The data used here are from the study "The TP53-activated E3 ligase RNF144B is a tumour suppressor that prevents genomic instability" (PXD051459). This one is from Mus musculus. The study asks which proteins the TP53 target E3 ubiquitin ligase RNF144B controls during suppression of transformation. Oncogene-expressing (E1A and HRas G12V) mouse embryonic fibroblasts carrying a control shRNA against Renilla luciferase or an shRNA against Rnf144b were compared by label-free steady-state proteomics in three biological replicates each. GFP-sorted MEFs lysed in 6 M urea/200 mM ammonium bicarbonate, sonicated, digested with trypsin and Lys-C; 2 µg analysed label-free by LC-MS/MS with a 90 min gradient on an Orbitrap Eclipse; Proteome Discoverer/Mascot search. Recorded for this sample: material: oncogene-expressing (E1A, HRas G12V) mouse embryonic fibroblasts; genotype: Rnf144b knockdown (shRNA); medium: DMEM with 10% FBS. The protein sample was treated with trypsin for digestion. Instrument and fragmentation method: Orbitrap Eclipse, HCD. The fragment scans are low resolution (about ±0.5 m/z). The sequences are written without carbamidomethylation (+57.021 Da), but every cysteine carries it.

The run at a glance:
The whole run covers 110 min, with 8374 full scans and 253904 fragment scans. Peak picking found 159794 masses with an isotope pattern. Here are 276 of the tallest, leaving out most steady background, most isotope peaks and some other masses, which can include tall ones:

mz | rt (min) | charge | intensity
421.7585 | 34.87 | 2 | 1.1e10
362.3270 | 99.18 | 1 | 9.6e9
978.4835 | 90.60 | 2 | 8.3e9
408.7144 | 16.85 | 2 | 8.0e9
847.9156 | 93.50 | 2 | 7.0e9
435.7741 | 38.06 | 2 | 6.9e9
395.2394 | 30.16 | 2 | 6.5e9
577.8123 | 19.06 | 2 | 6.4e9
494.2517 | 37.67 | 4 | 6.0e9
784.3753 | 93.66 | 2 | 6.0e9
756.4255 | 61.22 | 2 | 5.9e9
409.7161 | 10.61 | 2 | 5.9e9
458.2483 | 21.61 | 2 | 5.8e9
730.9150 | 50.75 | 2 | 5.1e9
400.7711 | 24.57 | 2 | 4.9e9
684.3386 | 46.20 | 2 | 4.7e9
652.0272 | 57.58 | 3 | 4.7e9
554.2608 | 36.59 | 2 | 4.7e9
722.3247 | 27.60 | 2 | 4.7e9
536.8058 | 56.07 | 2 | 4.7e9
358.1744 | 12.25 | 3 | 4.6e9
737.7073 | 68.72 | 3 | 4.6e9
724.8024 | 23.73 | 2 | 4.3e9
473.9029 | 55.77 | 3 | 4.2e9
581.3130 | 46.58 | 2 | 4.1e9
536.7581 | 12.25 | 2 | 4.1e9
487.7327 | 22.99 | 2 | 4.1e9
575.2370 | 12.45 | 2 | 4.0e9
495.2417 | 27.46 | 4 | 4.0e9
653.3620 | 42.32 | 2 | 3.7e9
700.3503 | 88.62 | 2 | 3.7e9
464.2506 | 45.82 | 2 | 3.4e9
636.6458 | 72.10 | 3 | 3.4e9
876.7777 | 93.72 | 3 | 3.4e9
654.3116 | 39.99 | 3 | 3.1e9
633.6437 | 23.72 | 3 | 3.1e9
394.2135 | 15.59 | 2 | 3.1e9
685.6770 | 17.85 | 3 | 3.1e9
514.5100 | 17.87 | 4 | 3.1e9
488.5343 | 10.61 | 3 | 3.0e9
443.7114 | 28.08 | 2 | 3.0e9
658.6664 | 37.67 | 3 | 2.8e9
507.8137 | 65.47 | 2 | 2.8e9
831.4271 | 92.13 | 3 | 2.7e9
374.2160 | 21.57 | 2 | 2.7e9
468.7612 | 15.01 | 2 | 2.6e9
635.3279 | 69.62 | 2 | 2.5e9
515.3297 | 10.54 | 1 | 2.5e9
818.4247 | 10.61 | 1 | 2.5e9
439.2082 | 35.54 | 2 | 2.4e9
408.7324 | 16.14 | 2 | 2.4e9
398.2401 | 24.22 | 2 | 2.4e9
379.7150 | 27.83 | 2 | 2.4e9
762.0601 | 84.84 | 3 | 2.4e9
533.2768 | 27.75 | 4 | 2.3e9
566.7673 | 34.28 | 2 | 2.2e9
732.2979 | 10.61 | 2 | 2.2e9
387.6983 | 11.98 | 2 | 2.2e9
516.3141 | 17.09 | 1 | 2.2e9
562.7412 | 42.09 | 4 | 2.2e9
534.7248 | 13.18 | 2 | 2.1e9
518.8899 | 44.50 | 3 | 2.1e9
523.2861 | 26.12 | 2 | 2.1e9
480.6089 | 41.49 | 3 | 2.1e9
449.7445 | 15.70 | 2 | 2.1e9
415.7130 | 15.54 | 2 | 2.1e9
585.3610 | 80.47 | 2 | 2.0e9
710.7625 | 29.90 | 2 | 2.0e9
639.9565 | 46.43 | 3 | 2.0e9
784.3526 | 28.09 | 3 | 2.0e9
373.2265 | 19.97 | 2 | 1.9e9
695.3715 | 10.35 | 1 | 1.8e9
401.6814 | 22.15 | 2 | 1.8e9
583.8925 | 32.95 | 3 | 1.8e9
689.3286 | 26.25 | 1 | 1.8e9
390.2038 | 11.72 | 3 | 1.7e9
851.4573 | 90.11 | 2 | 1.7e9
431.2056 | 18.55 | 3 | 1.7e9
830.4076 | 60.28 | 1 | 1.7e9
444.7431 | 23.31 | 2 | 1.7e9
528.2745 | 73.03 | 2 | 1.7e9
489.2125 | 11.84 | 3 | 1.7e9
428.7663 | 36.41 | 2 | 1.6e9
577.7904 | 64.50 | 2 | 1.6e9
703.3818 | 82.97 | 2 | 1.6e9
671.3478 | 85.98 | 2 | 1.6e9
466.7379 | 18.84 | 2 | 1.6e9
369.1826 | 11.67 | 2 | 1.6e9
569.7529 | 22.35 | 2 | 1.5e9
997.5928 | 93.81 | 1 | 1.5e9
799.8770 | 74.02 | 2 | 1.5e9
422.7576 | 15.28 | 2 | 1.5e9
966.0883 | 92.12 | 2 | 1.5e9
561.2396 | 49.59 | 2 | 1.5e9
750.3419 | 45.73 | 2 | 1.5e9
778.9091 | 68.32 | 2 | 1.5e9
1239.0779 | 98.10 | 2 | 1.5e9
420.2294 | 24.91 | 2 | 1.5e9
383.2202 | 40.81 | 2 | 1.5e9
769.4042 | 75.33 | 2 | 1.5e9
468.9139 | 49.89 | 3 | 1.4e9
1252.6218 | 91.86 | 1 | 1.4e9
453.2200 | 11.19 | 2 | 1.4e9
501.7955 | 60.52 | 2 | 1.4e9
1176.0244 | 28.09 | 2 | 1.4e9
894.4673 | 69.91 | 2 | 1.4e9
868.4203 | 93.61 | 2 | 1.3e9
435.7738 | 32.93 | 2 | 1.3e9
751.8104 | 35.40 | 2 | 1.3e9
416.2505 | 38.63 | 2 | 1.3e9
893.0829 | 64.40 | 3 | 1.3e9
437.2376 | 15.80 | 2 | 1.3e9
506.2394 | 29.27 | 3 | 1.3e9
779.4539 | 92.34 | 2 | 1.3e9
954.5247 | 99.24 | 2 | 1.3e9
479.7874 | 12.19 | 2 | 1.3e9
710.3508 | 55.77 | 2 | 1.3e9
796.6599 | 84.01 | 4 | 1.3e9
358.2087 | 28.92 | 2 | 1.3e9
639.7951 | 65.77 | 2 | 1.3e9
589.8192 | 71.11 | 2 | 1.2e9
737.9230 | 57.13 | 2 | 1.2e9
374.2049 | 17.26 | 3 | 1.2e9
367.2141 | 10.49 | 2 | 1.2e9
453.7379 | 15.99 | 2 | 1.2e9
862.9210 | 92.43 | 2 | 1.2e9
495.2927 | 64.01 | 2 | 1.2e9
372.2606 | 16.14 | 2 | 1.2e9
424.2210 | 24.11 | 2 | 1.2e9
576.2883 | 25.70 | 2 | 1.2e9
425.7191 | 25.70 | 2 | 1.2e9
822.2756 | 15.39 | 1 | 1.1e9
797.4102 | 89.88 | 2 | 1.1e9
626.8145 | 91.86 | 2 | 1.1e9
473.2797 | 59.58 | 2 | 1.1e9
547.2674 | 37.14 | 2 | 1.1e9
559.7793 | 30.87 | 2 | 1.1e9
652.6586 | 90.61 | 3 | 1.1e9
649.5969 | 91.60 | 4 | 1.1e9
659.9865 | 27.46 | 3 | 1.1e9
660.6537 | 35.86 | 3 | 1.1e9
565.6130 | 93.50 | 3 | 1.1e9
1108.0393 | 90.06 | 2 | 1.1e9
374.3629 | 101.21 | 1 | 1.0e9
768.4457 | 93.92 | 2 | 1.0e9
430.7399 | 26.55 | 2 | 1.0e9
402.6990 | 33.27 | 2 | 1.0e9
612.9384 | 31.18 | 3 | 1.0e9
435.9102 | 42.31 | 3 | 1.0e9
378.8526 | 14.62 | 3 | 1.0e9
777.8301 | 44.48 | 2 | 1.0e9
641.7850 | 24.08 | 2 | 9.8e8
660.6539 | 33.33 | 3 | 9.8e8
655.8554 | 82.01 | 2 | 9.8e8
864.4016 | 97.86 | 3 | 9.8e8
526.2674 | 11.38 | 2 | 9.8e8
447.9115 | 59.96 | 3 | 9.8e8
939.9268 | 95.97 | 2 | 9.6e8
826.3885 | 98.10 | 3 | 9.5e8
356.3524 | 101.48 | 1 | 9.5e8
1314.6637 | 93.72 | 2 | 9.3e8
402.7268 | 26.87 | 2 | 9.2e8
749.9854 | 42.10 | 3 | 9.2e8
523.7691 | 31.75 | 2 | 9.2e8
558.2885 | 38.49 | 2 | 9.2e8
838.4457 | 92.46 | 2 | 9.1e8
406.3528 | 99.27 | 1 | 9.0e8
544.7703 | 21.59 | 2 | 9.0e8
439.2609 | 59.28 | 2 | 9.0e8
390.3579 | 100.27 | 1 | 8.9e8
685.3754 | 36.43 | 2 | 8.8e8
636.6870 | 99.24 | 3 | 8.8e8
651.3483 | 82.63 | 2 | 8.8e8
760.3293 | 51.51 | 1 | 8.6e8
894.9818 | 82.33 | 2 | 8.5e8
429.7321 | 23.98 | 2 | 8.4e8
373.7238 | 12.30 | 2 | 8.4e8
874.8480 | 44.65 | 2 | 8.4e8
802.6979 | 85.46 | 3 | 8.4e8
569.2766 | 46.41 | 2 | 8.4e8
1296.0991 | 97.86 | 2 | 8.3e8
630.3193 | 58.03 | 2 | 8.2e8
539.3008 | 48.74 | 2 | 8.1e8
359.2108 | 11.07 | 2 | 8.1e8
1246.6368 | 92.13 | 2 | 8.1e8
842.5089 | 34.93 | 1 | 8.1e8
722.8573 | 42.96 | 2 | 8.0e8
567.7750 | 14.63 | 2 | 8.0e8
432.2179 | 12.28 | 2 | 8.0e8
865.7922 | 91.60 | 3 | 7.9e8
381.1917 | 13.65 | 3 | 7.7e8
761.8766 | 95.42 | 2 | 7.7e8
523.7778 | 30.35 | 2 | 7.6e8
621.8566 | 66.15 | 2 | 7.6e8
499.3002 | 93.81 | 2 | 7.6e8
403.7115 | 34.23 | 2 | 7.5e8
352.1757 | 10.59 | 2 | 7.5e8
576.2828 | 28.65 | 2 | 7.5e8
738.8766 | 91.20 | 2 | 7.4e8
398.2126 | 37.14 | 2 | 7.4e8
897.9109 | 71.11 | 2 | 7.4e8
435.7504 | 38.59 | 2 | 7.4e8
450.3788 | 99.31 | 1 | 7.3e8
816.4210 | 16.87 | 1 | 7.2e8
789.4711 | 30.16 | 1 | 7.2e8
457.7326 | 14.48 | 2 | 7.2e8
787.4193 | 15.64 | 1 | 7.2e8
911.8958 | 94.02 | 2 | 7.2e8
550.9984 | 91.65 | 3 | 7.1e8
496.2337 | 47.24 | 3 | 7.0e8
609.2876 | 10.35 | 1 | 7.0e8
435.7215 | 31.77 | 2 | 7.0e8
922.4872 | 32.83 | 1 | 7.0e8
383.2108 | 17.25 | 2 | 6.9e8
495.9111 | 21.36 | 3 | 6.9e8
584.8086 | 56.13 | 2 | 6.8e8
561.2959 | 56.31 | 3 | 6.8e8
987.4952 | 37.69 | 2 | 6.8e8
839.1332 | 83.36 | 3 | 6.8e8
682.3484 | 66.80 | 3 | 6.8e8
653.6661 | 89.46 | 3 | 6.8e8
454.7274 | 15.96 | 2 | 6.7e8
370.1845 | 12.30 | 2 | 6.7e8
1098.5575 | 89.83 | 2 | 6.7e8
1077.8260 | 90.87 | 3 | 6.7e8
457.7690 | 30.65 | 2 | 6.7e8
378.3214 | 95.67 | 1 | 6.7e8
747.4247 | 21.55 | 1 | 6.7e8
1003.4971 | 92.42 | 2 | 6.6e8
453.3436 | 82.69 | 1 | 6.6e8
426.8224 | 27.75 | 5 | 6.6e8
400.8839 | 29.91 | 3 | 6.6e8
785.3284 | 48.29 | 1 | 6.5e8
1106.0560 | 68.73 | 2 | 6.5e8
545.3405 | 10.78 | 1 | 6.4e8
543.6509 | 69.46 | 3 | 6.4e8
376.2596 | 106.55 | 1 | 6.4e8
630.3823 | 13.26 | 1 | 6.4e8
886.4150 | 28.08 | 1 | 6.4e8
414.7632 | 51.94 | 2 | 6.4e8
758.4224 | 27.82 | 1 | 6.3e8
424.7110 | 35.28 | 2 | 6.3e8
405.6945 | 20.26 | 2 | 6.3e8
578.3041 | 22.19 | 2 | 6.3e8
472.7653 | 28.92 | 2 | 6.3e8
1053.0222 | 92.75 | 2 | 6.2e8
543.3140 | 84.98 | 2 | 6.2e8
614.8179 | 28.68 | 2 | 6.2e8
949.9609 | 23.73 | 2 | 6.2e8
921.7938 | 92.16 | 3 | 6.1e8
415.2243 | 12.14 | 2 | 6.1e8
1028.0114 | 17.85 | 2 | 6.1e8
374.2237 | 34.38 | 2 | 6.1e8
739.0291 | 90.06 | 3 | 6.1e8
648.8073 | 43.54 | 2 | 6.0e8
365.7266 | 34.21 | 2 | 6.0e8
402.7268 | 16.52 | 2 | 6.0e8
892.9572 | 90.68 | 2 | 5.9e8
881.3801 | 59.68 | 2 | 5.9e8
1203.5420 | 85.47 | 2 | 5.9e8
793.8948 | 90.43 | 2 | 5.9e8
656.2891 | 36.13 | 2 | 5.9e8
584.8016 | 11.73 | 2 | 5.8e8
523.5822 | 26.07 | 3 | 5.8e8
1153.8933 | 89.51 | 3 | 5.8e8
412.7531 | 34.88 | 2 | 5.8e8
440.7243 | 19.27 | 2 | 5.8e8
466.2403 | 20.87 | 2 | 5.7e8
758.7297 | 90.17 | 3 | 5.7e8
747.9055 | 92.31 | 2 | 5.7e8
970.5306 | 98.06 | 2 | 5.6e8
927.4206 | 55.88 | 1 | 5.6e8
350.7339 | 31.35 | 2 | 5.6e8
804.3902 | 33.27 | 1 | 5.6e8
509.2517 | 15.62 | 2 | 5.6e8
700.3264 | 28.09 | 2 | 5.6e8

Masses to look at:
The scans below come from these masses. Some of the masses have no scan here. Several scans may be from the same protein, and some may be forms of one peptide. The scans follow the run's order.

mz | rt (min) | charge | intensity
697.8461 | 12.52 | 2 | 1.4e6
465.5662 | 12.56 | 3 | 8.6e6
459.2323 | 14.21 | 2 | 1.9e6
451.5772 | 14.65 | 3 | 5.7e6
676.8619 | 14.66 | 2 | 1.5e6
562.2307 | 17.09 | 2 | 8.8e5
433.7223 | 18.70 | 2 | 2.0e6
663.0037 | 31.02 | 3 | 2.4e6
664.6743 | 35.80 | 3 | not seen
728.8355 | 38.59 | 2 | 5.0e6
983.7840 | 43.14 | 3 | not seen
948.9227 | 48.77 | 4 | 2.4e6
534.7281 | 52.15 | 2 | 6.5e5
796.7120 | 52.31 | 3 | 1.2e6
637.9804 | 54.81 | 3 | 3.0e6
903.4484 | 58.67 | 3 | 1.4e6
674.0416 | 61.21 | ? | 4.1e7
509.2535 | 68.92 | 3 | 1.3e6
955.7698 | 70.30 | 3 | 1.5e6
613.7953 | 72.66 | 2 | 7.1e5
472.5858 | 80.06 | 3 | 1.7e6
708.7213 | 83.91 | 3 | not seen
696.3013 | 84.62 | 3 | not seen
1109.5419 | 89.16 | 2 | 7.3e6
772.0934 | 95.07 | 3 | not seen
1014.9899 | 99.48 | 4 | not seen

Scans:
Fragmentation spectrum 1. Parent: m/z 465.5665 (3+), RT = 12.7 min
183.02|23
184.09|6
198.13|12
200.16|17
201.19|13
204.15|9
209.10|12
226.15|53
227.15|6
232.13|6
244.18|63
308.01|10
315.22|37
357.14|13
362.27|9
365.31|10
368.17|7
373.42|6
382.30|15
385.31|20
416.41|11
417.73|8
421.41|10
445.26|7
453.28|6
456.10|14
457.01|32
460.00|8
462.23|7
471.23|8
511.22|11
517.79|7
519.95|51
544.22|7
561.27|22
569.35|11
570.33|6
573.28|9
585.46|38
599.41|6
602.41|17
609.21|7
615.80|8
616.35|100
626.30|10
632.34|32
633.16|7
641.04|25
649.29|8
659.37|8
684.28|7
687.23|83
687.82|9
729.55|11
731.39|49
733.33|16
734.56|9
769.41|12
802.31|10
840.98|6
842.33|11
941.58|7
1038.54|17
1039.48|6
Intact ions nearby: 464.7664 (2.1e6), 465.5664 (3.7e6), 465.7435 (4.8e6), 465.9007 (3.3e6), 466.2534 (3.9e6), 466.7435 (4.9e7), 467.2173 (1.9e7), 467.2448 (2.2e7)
Candidates, best first:
1. PQMPTAHAAQSQK - very strong
Source protein: Ubiquitin-associated protein 2 (Ubap2, Q91VX2)
Peak annotations:
  198.13 a2+
  209.10 b2-NH3+
  226.15 b2+
  357.14 b3+
  362.27 y3+
  382.30 b7++
  385.31 y7++
  417.73 b8++
  453.28 b9++
  462.23 y9-H2O++
  471.23 y9++
  519.95 y10++
  544.22 y5-NH3+
  561.27 y5+
  585.46 y11++
  615.80 b12-H2O++
  626.30 b6+
  632.34 y6+
  633.16 y6+ iso1
  649.29 y12++
  769.41 y7+
  941.58 y9+
  1038.54 y10+
  1039.48 y10+ iso1

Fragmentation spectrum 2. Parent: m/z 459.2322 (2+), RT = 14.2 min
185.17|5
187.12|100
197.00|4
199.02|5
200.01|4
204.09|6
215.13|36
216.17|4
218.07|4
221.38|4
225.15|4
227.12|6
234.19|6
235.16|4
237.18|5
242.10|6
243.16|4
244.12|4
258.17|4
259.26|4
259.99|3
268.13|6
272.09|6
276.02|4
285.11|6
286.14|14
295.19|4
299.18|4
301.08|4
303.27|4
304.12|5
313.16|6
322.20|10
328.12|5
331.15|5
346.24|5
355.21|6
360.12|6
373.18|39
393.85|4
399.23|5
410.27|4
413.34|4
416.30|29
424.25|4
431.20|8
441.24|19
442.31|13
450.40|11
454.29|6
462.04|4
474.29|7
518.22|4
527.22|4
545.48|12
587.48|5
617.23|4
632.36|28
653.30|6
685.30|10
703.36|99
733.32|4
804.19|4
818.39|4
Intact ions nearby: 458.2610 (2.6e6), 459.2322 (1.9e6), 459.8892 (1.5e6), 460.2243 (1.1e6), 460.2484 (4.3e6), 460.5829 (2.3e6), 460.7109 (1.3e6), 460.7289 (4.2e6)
Candidates, best first:
1. DVASATPEK - very strong
Source protein: Polymerase delta-interacting protein 2 (Poldip2, Q91VA6)
Peak annotations:
  187.12 a2+
  215.13 b2+
  268.13 b3-H2O+
  286.14 b3+
  373.18 b4+ or y3+
  416.30 a5+
  450.40 parent-H2O++
  474.29 y4+
  545.48 y5+ or b6+
  632.36 y6+
  685.30 y7-H2O+
  703.36 y7+

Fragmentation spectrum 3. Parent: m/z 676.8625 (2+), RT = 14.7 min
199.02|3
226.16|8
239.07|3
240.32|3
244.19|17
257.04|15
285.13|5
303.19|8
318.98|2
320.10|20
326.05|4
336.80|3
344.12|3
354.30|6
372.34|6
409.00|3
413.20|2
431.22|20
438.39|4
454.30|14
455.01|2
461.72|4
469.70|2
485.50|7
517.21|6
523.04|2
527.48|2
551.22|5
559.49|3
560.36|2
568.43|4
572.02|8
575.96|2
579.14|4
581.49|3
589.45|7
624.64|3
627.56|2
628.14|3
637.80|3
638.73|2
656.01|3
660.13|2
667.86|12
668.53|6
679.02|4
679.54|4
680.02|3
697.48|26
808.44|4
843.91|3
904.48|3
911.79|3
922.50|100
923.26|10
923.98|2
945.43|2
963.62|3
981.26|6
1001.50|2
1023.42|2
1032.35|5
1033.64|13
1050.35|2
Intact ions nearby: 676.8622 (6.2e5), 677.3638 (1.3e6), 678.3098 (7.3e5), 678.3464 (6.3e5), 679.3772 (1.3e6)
Candidates, best first:
1. SSQQPQPDLKPK - very strong
Source protein: Cordon-bleu protein-like 1 (Cobll1, Q3UMF0)
Peak annotations:
  226.16 y2-H2O+
  244.19 y2+
  285.13 b3-H2O+
  303.19 b3+
  354.30 y3-H2O+
  372.34 y3+
  413.20 b4-H2O+
  431.22 b4+
  485.50 y4+
  667.86 parent-H2O++
  679.54 y6-H2O+
  697.48 y6+
  808.44 y7-NH3+
  904.48 y8-H2O+
  922.50 y8+
  1033.64 y9-NH3+

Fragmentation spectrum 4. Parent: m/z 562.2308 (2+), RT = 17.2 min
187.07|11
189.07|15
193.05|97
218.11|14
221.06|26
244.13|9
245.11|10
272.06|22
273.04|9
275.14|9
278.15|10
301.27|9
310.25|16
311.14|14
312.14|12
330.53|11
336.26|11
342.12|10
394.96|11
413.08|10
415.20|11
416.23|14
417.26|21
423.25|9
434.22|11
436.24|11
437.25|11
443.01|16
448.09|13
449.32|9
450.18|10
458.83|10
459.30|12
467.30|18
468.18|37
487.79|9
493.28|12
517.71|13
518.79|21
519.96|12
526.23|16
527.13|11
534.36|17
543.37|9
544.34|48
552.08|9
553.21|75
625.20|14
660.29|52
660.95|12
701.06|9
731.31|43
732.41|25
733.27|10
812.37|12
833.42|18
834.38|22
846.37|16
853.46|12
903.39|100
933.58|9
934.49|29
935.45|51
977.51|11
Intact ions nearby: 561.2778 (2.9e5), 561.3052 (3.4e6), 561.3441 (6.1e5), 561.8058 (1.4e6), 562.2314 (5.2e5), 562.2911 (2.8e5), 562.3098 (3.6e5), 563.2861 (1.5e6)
Candidates, best first:
1. GYGDAPDDDAK - very strong
Source protein: DNA helicase B (Helb, Q6NVF4)
Peak annotations:
  193.05 a2+
  218.11 y2+
  221.06 b2+
  278.15 b3+
  448.09 y4+
  553.21 parent-H2O++
  660.29 y6+
  731.31 y7+
  732.41 y7+ iso1
  846.37 y8+
  903.39 y9+

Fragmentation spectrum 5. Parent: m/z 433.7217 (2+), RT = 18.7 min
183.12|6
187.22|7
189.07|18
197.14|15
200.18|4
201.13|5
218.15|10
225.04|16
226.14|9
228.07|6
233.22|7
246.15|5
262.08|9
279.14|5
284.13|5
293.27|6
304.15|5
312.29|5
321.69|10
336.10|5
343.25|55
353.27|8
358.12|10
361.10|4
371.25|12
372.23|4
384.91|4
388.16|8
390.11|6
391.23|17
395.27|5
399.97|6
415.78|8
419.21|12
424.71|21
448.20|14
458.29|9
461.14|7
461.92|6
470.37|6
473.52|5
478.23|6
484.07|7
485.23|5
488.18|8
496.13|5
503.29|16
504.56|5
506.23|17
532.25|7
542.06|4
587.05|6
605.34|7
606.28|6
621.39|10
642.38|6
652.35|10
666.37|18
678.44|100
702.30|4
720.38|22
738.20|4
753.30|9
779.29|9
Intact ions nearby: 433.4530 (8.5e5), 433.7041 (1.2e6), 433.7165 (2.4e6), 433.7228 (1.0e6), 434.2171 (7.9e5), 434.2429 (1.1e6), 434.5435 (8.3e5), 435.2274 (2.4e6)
Candidates, best first:
1. (pyro)-QLGHSVDK - very strong
Source protein: Elongator complex protein 3 (Elp3, Q9CZX0)
Peak annotations:
  197.14 a2+
  225.04 b2+
  262.08 y2+
  321.69 y6++
  343.25 y3-H2O+
  361.10 y3+
  391.23 a4+
  419.21 b4+
  424.71 parent-H2O++
  448.20 y4+
  478.23 a5+
  488.18 b5-H2O+
  506.23 b5+
  605.34 b6+
  642.38 y6+
  702.30 b7-H2O+
  720.38 b7+

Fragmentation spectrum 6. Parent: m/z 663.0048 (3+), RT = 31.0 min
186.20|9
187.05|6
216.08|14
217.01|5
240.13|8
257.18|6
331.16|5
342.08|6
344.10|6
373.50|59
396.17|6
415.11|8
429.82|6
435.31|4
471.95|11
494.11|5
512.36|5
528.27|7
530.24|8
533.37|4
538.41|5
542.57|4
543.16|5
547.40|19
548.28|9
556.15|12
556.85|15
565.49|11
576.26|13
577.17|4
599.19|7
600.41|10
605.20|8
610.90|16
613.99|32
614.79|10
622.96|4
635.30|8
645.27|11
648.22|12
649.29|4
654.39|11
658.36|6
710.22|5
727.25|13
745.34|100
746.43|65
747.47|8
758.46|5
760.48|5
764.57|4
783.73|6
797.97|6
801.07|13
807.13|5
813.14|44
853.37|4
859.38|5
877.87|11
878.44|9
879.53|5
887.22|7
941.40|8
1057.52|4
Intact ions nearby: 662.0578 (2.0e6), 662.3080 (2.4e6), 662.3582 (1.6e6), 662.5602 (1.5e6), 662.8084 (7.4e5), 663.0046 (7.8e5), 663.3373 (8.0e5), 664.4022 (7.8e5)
Candidates, best first:
1. SQQQKPEDSTIPSTELAK - very strong
Source protein: 26S proteasome non-ATPase regulatory subunit 8 (Psmd8, Q9CX56)
Peak annotations:
  216.08 b2+
  331.16 y3+
  344.10 b3+
  373.50 y7++
  556.15 b10-H2O++
  565.49 b10++
  600.41 b5+
  648.22 y6+
  649.29 y6+ iso1
  727.25 y7-H2O+
  745.34 y7+
  758.46 y14++
  764.57 b14++
  877.87 y16-NH3++ or y16-H2O++

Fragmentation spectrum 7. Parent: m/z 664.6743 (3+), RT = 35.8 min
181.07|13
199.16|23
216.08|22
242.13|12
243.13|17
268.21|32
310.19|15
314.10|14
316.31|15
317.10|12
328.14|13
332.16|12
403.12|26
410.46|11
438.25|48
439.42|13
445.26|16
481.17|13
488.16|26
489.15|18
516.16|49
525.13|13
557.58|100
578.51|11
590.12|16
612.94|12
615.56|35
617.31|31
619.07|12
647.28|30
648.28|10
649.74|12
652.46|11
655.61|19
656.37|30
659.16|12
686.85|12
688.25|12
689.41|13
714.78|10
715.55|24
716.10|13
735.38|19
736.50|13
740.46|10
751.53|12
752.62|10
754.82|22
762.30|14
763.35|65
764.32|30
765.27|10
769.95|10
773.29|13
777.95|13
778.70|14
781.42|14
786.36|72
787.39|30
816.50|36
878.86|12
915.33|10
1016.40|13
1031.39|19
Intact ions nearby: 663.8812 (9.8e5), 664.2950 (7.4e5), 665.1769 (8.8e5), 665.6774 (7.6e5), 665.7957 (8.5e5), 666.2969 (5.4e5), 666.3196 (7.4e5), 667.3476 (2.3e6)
Candidates, best first:
1. RAPLPPMPTSQGAAQGQER - very strong
Source protein: Cordon-bleu protein-like 1 (Cobll1, Q3UMF0)
Peak annotations:
  268.21 b5++
  438.25 b4+
  439.42 b4+ iso1
  481.17 b9++
  489.15 y4+
  516.16 y10++
  615.56 y12++
  617.31 y5+ or b12++
  688.25 y6+
  735.38 a7+
  763.35 b7+
  764.32 b7+ iso1
  777.95 y15++
  816.50 y8+
  1031.39 y10+

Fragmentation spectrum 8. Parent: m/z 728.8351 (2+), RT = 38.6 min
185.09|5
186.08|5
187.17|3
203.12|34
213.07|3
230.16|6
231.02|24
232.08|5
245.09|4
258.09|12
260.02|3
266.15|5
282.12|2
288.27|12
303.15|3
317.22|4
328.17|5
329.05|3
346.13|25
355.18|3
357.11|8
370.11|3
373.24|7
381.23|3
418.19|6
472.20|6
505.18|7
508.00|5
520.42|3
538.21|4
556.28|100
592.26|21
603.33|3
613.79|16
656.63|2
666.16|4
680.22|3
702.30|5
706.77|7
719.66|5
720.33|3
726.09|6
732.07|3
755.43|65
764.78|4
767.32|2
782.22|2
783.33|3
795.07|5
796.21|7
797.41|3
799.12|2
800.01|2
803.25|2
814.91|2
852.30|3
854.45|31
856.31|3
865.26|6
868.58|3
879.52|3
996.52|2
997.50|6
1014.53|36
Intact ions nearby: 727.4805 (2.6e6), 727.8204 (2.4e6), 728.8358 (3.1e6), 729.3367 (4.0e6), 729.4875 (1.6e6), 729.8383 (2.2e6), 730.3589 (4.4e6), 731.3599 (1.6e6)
Candidates, best first:
1. TEDPCVYSSTGIK - very strong
Source protein: Protein LTV1 homolog (Ltv1, Q6NSQ7)
Peak annotations:
  203.12 a2+
  213.07 b2-H2O+
  231.02 b2+
  317.22 y3+
  328.17 b3-H2O+
  346.13 b3+
  418.19 y4+
  505.18 y5+
  556.28 y10++
  592.26 y6+
  613.79 y11++
  702.30 b6+
  755.43 y7+
  854.45 y8+
  865.26 b7+
  996.52 y9-H2O+
  997.50 y9-NH3+
  1014.53 y9+

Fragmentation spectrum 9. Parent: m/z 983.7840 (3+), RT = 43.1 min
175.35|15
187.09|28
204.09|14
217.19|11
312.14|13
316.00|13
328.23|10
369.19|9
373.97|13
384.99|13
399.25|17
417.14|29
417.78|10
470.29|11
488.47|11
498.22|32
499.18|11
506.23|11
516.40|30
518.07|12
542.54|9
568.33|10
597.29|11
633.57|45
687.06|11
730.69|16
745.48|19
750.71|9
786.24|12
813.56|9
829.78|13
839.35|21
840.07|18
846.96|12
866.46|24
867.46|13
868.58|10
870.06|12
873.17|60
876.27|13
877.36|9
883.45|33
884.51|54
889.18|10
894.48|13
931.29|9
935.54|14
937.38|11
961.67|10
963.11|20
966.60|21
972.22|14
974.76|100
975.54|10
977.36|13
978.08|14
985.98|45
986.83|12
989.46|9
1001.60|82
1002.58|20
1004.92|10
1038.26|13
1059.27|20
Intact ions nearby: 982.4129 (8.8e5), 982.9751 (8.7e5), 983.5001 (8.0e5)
Candidates, best first:
1. ADETVQTSDGSISAQ(deam)HSSASLQDSVNASR - very weak
2. ADETVQ(deam)TSDGSISAQHSSASLQDSVNASR - very weak
3. ADETVQTSDGSISAQHSSASLQDSVNASR isolated at M+1 - very weak
Source protein: Cordon-bleu protein-like 1 (Cobll1, Q3UMF0), if the peptide is right
Peak annotations, assuming the first:
  175.35 y1+
  187.09 b2+
  399.25 b4-H2O+
  516.40 b5+
  633.57 y6+
  745.48 b7+
  978.08 parent-H2O+++
  989.46 y9+

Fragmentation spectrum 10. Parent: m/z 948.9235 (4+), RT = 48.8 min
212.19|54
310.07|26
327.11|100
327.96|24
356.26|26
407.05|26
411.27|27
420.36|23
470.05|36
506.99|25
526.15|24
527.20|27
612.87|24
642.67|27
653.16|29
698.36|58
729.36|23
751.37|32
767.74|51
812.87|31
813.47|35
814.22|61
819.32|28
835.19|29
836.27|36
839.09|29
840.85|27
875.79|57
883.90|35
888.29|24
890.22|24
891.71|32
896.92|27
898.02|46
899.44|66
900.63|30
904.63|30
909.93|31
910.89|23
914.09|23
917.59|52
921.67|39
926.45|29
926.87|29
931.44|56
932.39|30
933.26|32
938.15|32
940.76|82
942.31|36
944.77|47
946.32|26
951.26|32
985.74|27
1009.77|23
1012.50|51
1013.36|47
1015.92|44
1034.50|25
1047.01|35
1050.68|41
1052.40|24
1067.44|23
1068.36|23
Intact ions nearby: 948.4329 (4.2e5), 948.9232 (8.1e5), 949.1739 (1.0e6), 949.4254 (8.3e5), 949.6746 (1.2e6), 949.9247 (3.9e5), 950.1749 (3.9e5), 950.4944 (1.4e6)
Candidates, best first:
1. PNDPGSAEAVEGSKPEEVGSEQGDSVLDAQDGDDHVR - strong
Source protein: DNA helicase B (Helb, Q6NVF4)
Peak annotations:
  212.19 b2+
  310.07 b3-NH3+
  327.11 b3+
  411.27 y3+
  420.36 b9++
  506.99 y9++
  698.36 y6+
  813.47 y7+
  944.77 parent-H2O++++
  985.74 y28+++
  1012.50 y9+
  1052.40 y30+++
  1067.44 b11+

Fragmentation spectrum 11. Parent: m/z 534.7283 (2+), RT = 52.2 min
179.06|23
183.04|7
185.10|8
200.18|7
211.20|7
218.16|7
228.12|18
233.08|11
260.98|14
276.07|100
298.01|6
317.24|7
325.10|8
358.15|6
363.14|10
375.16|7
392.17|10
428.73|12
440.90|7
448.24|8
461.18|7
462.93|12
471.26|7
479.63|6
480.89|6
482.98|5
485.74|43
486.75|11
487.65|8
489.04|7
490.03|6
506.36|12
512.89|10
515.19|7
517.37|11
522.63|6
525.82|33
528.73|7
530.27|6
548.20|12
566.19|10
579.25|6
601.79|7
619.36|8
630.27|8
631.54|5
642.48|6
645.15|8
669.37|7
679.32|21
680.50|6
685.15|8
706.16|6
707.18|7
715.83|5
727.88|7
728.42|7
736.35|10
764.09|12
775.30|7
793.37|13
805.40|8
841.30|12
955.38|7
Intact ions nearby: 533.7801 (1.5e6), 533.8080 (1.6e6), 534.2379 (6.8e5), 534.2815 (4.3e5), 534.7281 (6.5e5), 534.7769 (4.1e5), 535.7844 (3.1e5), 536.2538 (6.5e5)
Candidates, best first:
1. INPYMSSPC - very strong
Source protein: Large ribosomal subunit protein uL22 (Rpl17, Q9CPR4)
Peak annotations:
  179.06 y1+
  200.18 a2+
  211.20 b2-NH3+
  228.12 b2+
  276.07 y2+
  325.10 b3+
  363.14 y3+
  471.26 b4-NH3+
  525.82 parent-H2O++
  619.36 b5+
  775.30 b7-H2O+
  793.37 b7+
  841.30 y7+
  955.38 y8+

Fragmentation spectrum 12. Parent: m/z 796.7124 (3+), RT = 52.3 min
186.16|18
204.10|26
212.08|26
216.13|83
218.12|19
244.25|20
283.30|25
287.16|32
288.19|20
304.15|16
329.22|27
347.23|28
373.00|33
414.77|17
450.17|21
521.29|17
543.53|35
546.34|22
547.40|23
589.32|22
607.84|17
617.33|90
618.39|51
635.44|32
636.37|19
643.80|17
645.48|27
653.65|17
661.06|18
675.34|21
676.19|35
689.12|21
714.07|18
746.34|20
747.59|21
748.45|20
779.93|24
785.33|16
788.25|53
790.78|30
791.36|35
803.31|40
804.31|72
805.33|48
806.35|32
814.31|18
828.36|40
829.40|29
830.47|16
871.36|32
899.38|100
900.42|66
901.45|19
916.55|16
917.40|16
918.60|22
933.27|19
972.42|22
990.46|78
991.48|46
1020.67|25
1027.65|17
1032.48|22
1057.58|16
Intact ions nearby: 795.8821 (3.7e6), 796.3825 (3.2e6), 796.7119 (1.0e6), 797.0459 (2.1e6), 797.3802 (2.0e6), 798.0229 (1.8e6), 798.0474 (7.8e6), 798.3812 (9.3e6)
Candidates, best first:
1. RDTPFPNAWQGQGEETQVEAK - very strong
Source protein: Adipocyte enhancer-binding protein 1 (Aebp1, Q640N1)
Peak annotations:
  218.12 y2+
  244.25 a2+
  347.23 y3+
  373.00 b3+
  414.77 b7++
  450.17 b8++
  543.53 b9++
  589.32 a5+
  617.33 b5+
  675.34 y6+
  790.78 parent-H2O+++
  804.31 y7+
  805.33 y7+ iso1
  828.36 b7+
  899.38 b8+
  900.42 b8+ iso1
  933.27 y8+
  972.42 y9-H2O+ or b17++
  990.46 y9+
  991.48 y9+ iso1

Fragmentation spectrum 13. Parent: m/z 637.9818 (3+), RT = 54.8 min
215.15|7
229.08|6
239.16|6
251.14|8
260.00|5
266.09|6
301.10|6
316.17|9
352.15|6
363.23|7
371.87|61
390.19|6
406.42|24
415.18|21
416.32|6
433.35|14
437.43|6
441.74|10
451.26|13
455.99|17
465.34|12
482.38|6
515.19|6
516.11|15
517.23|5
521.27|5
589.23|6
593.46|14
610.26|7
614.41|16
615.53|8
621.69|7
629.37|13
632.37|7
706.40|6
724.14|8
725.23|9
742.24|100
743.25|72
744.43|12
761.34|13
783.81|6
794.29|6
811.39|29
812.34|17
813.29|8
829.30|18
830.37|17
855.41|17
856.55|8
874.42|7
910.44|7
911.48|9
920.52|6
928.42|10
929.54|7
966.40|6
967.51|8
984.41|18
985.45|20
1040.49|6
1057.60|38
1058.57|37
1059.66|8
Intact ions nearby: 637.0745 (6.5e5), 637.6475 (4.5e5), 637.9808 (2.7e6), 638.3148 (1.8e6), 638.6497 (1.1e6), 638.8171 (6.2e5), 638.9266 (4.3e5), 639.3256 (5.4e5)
Candidates, best first:
1. LHTVYQSVELPETHQM - very strong
Source protein: Short-chain specific acyl-CoA dehydrogenase, mitochondrial (Acads, Q07417)
Peak annotations:
  251.14 b2+
  352.15 b3+
  371.87 b6++ or y6++
  415.18 y3+
  416.32 y3+ iso1
  451.26 b4+
  516.11 y4+
  517.23 y4+ iso1
  614.41 b5+
  615.53 b5+ iso1
  725.23 y6-NH3+ or b6-NH3+
  742.24 y6+
  811.39 b7-H2O+
  829.30 b7+
  855.41 y7+
  856.55 y7+ iso1
  910.44 b8-H2O+
  928.42 b8+
  929.54 b8+ iso1
  966.40 y8-H2O+
  984.41 y8+
  1040.49 b9-NH3+
  1057.60 b9+

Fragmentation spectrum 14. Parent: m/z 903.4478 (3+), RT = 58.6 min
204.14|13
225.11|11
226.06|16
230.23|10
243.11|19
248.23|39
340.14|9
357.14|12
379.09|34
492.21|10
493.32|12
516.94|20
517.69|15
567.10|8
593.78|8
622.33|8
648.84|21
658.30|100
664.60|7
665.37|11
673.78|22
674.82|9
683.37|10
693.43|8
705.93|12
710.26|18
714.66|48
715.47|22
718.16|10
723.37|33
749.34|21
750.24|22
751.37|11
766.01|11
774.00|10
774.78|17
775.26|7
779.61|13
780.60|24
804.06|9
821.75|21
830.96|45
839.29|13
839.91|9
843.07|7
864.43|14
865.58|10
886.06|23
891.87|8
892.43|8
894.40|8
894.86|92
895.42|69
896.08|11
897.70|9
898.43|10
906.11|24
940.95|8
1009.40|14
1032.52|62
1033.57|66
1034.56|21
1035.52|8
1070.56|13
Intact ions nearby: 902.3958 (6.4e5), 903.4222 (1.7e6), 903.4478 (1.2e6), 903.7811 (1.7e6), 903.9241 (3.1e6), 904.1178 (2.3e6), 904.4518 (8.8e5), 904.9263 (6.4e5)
Candidates, best first:
1. QNNPVQNEHSSQVLTPADGPSFTLK - strong
Source protein: Cordon-bleu protein-like 1 (Cobll1, Q3UMF0)
Peak annotations:
  225.11 b2-H2O+
  226.06 b2-NH3+
  243.11 b2+
  340.14 b3-NH3+
  357.14 b3+
  516.94 y10++
  664.60 y13-H2O++
  749.34 y7+
  839.29 b15++
  864.43 y8+
  865.58 y8+ iso1
  897.70 parent-H2O+++
  1009.40 b19++
  1032.52 y10+

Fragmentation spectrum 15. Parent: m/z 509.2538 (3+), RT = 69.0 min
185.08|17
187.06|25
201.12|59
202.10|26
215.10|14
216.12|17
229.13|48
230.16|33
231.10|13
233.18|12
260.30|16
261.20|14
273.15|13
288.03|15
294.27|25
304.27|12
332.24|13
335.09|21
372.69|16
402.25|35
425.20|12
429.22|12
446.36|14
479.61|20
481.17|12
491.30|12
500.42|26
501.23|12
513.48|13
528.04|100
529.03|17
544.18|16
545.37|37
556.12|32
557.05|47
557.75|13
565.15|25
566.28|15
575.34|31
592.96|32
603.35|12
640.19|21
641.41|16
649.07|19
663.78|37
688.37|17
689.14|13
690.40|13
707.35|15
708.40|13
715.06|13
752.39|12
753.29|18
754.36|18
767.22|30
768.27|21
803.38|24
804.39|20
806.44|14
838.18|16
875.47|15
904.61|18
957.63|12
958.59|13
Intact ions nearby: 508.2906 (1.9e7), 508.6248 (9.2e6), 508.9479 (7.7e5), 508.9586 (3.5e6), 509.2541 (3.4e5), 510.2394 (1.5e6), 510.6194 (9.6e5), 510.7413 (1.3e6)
Candidates, best first:
1. RMNYSDAIEWLK - very strong
Source protein: Asparagine--tRNA ligase, cytoplasmic (Nars1, Q8BP47)
Peak annotations:
  260.30 y2+
  288.03 b2+
  402.25 b3+
  446.36 y3+
  481.17 y8++
  565.15 b4+
  575.34 y4+
  688.37 y5+
  690.40 b11++
  767.22 b6+
  838.18 b7+

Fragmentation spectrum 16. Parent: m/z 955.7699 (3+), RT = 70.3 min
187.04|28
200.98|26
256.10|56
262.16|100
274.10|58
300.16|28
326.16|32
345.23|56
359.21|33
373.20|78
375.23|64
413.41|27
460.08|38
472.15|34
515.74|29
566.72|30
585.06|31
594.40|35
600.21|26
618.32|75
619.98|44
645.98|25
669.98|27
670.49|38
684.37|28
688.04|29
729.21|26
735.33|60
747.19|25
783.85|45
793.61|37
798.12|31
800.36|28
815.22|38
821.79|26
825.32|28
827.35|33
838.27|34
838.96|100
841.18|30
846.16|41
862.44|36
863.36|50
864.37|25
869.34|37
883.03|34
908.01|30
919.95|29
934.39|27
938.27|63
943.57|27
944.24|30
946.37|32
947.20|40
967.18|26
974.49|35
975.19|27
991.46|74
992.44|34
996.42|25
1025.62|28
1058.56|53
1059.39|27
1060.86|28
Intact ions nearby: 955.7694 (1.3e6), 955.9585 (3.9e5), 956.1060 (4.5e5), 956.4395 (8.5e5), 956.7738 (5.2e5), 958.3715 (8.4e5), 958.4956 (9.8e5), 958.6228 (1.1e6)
Candidates, best first:
1. GTDVSSAEDPVESTAVVTEQQDNMIDK - very strong
Source protein: Cordon-bleu protein-like 1 (Cobll1, Q3UMF0)
Peak annotations:
  256.10 b3-H2O+
  262.16 y2+
  274.10 b3+
  373.20 b4+
  375.23 y3+
  600.21 b7-H2O+
  618.32 b7+
  735.33 y6+
  747.19 b8+
  862.44 b9+
  863.36 y7+
  864.37 y7+ iso1
  938.27 b19++
  991.46 y8+
  992.44 y8+ iso1
  1058.56 b11+
  1059.39 b11+ iso1

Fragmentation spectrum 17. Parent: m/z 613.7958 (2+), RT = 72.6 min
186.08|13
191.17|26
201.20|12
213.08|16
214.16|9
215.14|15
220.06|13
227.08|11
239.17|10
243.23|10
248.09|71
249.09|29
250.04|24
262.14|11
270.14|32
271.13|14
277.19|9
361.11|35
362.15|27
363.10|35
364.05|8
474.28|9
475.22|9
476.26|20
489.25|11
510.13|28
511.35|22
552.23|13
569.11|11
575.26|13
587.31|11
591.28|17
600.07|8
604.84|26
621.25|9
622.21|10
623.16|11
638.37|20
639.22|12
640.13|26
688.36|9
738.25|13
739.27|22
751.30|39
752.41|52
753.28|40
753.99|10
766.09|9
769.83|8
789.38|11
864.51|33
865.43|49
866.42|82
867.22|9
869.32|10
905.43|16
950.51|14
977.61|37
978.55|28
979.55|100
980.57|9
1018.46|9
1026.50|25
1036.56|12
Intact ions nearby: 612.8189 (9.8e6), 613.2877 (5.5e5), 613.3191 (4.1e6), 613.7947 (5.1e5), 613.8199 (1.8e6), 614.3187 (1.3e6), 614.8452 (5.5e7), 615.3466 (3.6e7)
Candidates, best first:
1. CSNLFEDLTK - strong
Source protein: Golgi-specific brefeldin A-resistance guanine nucleotide exchange factor 1 (Gbf1, Q6DFZ1)
Peak annotations:
  220.06 a2+
  248.09 b2+ or y2+
  361.11 y3+
  362.15 b3+
  475.22 b4+
  476.26 y4+
  587.31 y5-H2O+
  604.84 parent-H2O++
  622.21 b5+
  751.30 b6+
  752.41 y6+
  865.43 y7+
  866.42 b7+
  979.55 y8+
  980.57 y8+ iso1

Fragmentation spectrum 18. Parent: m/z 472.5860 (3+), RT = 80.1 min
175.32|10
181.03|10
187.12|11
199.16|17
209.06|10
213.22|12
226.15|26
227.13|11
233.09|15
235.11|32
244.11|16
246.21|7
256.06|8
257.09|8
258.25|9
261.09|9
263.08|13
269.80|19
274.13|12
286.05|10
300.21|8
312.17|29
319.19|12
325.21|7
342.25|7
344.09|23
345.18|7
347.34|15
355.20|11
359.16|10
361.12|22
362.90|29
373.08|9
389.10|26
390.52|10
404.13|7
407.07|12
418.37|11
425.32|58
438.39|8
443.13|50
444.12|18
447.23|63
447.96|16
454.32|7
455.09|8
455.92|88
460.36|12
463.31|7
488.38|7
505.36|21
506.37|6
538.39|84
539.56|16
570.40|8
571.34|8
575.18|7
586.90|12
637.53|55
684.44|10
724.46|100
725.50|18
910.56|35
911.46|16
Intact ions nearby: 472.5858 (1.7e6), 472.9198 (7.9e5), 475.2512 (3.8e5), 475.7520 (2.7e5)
Candidates, best first:
1. ENYVWSVLLHR - very strong
Source protein: Golgi-specific brefeldin A-resistance guanine nucleotide exchange factor 1 (Gbf1, Q6DFZ1)
Peak annotations:
  213.22 y3++ or y5+++
  226.15 b2-H2O+
  244.11 b2+
  269.80 y4++
  312.17 y2+
  319.19 y5++
  362.90 y6++
  390.52 b6++
  425.32 y3+
  455.92 y7++
  505.36 y8++
  538.39 y4+
  539.56 y4+ iso1
  586.90 y9++
  637.53 y5+
  724.46 y6+
  725.50 y6+ iso1
  910.56 y7+
  911.46 y7+ iso1

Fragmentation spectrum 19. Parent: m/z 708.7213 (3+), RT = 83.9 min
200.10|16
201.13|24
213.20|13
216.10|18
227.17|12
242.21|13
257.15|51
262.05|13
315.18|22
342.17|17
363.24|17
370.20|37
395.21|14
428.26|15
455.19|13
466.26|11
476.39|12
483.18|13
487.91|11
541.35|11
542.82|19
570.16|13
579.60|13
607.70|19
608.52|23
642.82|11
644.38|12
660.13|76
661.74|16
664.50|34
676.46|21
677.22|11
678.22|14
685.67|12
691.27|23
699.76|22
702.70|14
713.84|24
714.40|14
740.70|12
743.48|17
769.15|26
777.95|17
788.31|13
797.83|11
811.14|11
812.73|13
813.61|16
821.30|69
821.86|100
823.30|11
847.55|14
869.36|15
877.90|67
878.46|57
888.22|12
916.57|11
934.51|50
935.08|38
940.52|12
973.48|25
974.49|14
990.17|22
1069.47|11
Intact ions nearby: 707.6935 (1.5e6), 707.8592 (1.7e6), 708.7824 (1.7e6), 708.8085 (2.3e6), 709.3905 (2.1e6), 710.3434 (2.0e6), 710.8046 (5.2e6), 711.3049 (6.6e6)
Candidates, best first:
1. GAQLLSQVLLQCHSLLSEK - very strong
Source protein: MMS19 nucleotide excision repair protein homolog (Mms19, Q9D071)
Peak annotations:
  257.15 b3+
  363.24 y3+
  370.20 b4+
  466.26 b5-NH3+
  476.39 y4+
  664.50 y11++
  676.46 y6+
  713.84 y12++
  777.95 y13++
  813.61 y7+
  821.86 y14++
  877.90 y15++
  934.51 y16++
  973.48 y8+
  974.49 y8+ iso1

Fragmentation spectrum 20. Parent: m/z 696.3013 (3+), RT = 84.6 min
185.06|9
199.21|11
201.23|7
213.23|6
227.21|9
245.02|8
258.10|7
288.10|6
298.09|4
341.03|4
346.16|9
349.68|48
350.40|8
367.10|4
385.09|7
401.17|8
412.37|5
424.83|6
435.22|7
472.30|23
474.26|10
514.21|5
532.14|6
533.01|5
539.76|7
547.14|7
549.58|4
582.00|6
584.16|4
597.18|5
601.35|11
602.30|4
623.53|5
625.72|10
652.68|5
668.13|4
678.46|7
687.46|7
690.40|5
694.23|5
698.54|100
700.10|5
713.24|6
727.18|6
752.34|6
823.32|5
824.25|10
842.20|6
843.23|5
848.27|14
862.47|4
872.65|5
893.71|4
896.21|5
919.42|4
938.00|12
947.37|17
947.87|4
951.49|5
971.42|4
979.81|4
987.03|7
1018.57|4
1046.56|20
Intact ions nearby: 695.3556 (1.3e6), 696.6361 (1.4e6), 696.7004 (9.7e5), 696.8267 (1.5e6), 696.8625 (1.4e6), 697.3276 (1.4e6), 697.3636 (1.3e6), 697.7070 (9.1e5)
Candidates, best first:
1. EDGTFYEFGDDIPEAPER - very strong
Source protein: Asparagine--tRNA ligase, cytoplasmic (Nars1, Q8BP47)
Peak annotations:
  227.21 b2-H2O+
  245.02 b2+
  349.68 y6++
  401.17 y3+
  472.30 y4+
  601.35 y5+
  602.30 y5+ iso1
  623.53 y11++
  698.54 y6+
  713.24 b6+
  824.25 b7-H2O+
  1046.56 b9+

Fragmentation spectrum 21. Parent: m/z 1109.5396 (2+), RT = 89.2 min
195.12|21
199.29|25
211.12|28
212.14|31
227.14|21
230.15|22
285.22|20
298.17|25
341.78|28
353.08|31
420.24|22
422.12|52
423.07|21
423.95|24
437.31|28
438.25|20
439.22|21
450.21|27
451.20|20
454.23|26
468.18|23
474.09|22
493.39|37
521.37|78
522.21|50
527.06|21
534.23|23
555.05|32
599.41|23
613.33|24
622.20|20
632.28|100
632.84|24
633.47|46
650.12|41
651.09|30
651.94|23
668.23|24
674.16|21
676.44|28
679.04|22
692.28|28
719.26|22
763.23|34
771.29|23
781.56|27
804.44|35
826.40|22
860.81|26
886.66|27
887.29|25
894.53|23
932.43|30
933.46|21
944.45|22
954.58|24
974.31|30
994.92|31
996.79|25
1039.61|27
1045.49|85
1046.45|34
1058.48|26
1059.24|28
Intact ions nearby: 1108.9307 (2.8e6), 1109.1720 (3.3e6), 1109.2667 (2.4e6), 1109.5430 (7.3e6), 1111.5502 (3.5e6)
Candidates, best first:
1. EPSGPAELIPSTSFATPLCDK isolated at M+1 - strong
Source protein: Protein LTV1 homolog (Ltv1, Q6NSQ7)
Peak annotations:
  227.14 b2+
  353.08 b4-H2O+
  422.12 y3+
  450.21 b5-H2O+
  468.18 b5+
  521.37 b6-H2O+
  632.28 y5+
  668.23 b7+
  763.23 b8-H2O+
  781.56 b8+
  804.44 y7+
  894.53 b9+

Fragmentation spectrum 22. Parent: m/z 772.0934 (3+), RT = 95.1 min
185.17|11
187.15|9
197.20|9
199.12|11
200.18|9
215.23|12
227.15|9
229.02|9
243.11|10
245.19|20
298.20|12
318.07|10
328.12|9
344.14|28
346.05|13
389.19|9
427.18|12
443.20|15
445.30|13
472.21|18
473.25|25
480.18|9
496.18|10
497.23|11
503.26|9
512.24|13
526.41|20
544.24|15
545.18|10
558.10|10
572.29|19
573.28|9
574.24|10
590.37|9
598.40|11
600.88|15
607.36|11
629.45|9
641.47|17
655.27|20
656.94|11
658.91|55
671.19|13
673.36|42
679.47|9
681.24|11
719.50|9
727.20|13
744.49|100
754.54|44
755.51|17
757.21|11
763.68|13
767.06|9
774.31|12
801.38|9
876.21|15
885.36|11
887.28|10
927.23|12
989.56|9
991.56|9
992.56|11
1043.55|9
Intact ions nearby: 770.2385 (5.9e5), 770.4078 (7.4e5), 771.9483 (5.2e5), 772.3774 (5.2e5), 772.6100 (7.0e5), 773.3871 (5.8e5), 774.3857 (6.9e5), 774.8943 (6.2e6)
Candidates, best first:
1. LTEVLDQGGARTGPVCLTLLSL isolated at M+1 - very weak
2. SPLATPTGGPLPGPGGSLVPKSPAR isolated at M+3 - very weak
More than one sequence is compatible with the scan.
Peak annotations, assuming the first:
  187.15 a2+
  215.23 b2+
  344.14 b3+
  443.20 b4+
  445.30 y4+
  671.19 b6+
  801.38 y7-H2O+
  991.56 b19++

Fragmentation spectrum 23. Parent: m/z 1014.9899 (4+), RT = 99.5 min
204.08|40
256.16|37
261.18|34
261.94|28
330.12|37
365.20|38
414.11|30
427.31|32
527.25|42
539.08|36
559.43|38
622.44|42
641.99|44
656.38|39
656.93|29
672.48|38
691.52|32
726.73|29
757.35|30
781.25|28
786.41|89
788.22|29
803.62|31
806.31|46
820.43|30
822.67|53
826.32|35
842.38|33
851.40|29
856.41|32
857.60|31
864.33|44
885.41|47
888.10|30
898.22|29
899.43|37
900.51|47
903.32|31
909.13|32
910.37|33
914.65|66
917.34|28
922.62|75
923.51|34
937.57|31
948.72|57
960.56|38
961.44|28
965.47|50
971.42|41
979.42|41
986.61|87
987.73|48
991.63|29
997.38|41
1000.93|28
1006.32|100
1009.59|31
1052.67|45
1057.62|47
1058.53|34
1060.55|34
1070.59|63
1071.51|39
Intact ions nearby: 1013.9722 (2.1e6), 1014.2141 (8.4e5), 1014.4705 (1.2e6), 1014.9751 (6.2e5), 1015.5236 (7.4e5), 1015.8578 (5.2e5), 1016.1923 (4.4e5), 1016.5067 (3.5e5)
Candidates, best first:
1. (ac)-AAATGLEEAVAPMGALCGLVQDFVMGQQEGPADQVAADVK - weak
Source protein: MMS19 nucleotide excision repair protein homolog (Mms19, Q9D071), if the peptide is right
Peak annotations:
  256.16 b3+
  414.11 b5+
  527.25 b6+
  656.38 b7+
  856.41 b9+
  1070.59 y11+
  1071.51 y11+ iso1

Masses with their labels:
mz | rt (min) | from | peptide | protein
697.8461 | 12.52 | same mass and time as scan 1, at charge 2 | PQMPTAHAAQSQK | Ubap2
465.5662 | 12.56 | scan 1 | PQMPTAHAAQSQK | Ubap2
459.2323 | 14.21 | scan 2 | DVASATPEK | Poldip2
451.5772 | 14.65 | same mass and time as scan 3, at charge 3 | SSQQPQPDLKPK | Cobll1
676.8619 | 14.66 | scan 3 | SSQQPQPDLKPK | Cobll1
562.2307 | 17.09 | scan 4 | GYGDAPDDDAK | Helb
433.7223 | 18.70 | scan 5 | (pyro)-QLGHSVDK | Elp3
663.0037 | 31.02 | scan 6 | SQQQKPEDSTIPSTELAK | Psmd8
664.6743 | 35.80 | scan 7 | RAPLPPMPTSQGAAQGQER | Cobll1
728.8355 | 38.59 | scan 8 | TEDPCVYSSTGIK | Ltv1
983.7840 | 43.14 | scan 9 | ADETVQTSDGSISAQ(deam)HSSASLQDSVNASR (only a guess) | Cobll1, if the peptide is right
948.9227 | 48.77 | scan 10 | PNDPGSAEAVEGSKPEEVGSEQGDSVLDAQDGDDHVR | Helb
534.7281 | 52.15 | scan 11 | INPYMSSPC | Rpl17
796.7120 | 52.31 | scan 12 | RDTPFPNAWQGQGEETQVEAK | Aebp1
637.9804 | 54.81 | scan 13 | LHTVYQSVELPETHQM | Acads
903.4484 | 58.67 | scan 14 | QNNPVQNEHSSQVLTPADGPSFTLK | Cobll1
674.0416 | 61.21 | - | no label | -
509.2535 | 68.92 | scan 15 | RMNYSDAIEWLK | Nars1
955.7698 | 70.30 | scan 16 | GTDVSSAEDPVESTAVVTEQQDNMIDK | Cobll1
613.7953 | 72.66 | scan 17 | CSNLFEDLTK | Gbf1
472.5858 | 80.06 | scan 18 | ENYVWSVLLHR | Gbf1
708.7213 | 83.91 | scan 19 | GAQLLSQVLLQCHSLLSEK | Mms19
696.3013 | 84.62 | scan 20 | EDGTFYEFGDDIPEAPER | Nars1
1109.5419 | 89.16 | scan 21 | EPSGPAELIPSTSFATPLCDK isolated at M+1 | Ltv1
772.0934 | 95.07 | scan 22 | LTEVLDQGGARTGPVCLTLLSL isolated at M+1 (only a guess) | -
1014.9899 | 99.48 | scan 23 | (ac)-AAATGLEEAVAPMGALCGLVQDFVMGQQEGPADQVAADVK (uncertain) | Mms19, if the peptide is right

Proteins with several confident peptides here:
- Scans 3, 7, 14 and 16: 4 peptides of Cordon-bleu protein-like 1 (Cobll1, Q3UMF0). These scans cover residues 74-100, 338-356, 871-882 and 1187-1211 of its 1273 residues. Scan 9 may belong here too.
- Scans 4 and 10: 2 peptides of DNA helicase B (Helb, Q6NVF4). These scans cover residues 383-419 and 786-796 of its 1074 residues.
- Scans 8 and 21: 2 peptides of Protein LTV1 homolog (Ltv1, Q6NSQ7). These scans cover residues 74-107 of its 470 residues.
- Scans 15 and 20: 2 peptides of Asparagine--tRNA ligase, cytoplasmic (Nars1, Q8BP47). These scans cover residues 401-412 and 419-436 of its 559 residues.
- Scans 17 and 18: 2 peptides of Golgi-specific brefeldin A-resistance guanine nucleotide exchange factor 1 (Gbf1, Q6DFZ1). These scans cover residues 548-557 and 896-906 of its 1861 residues.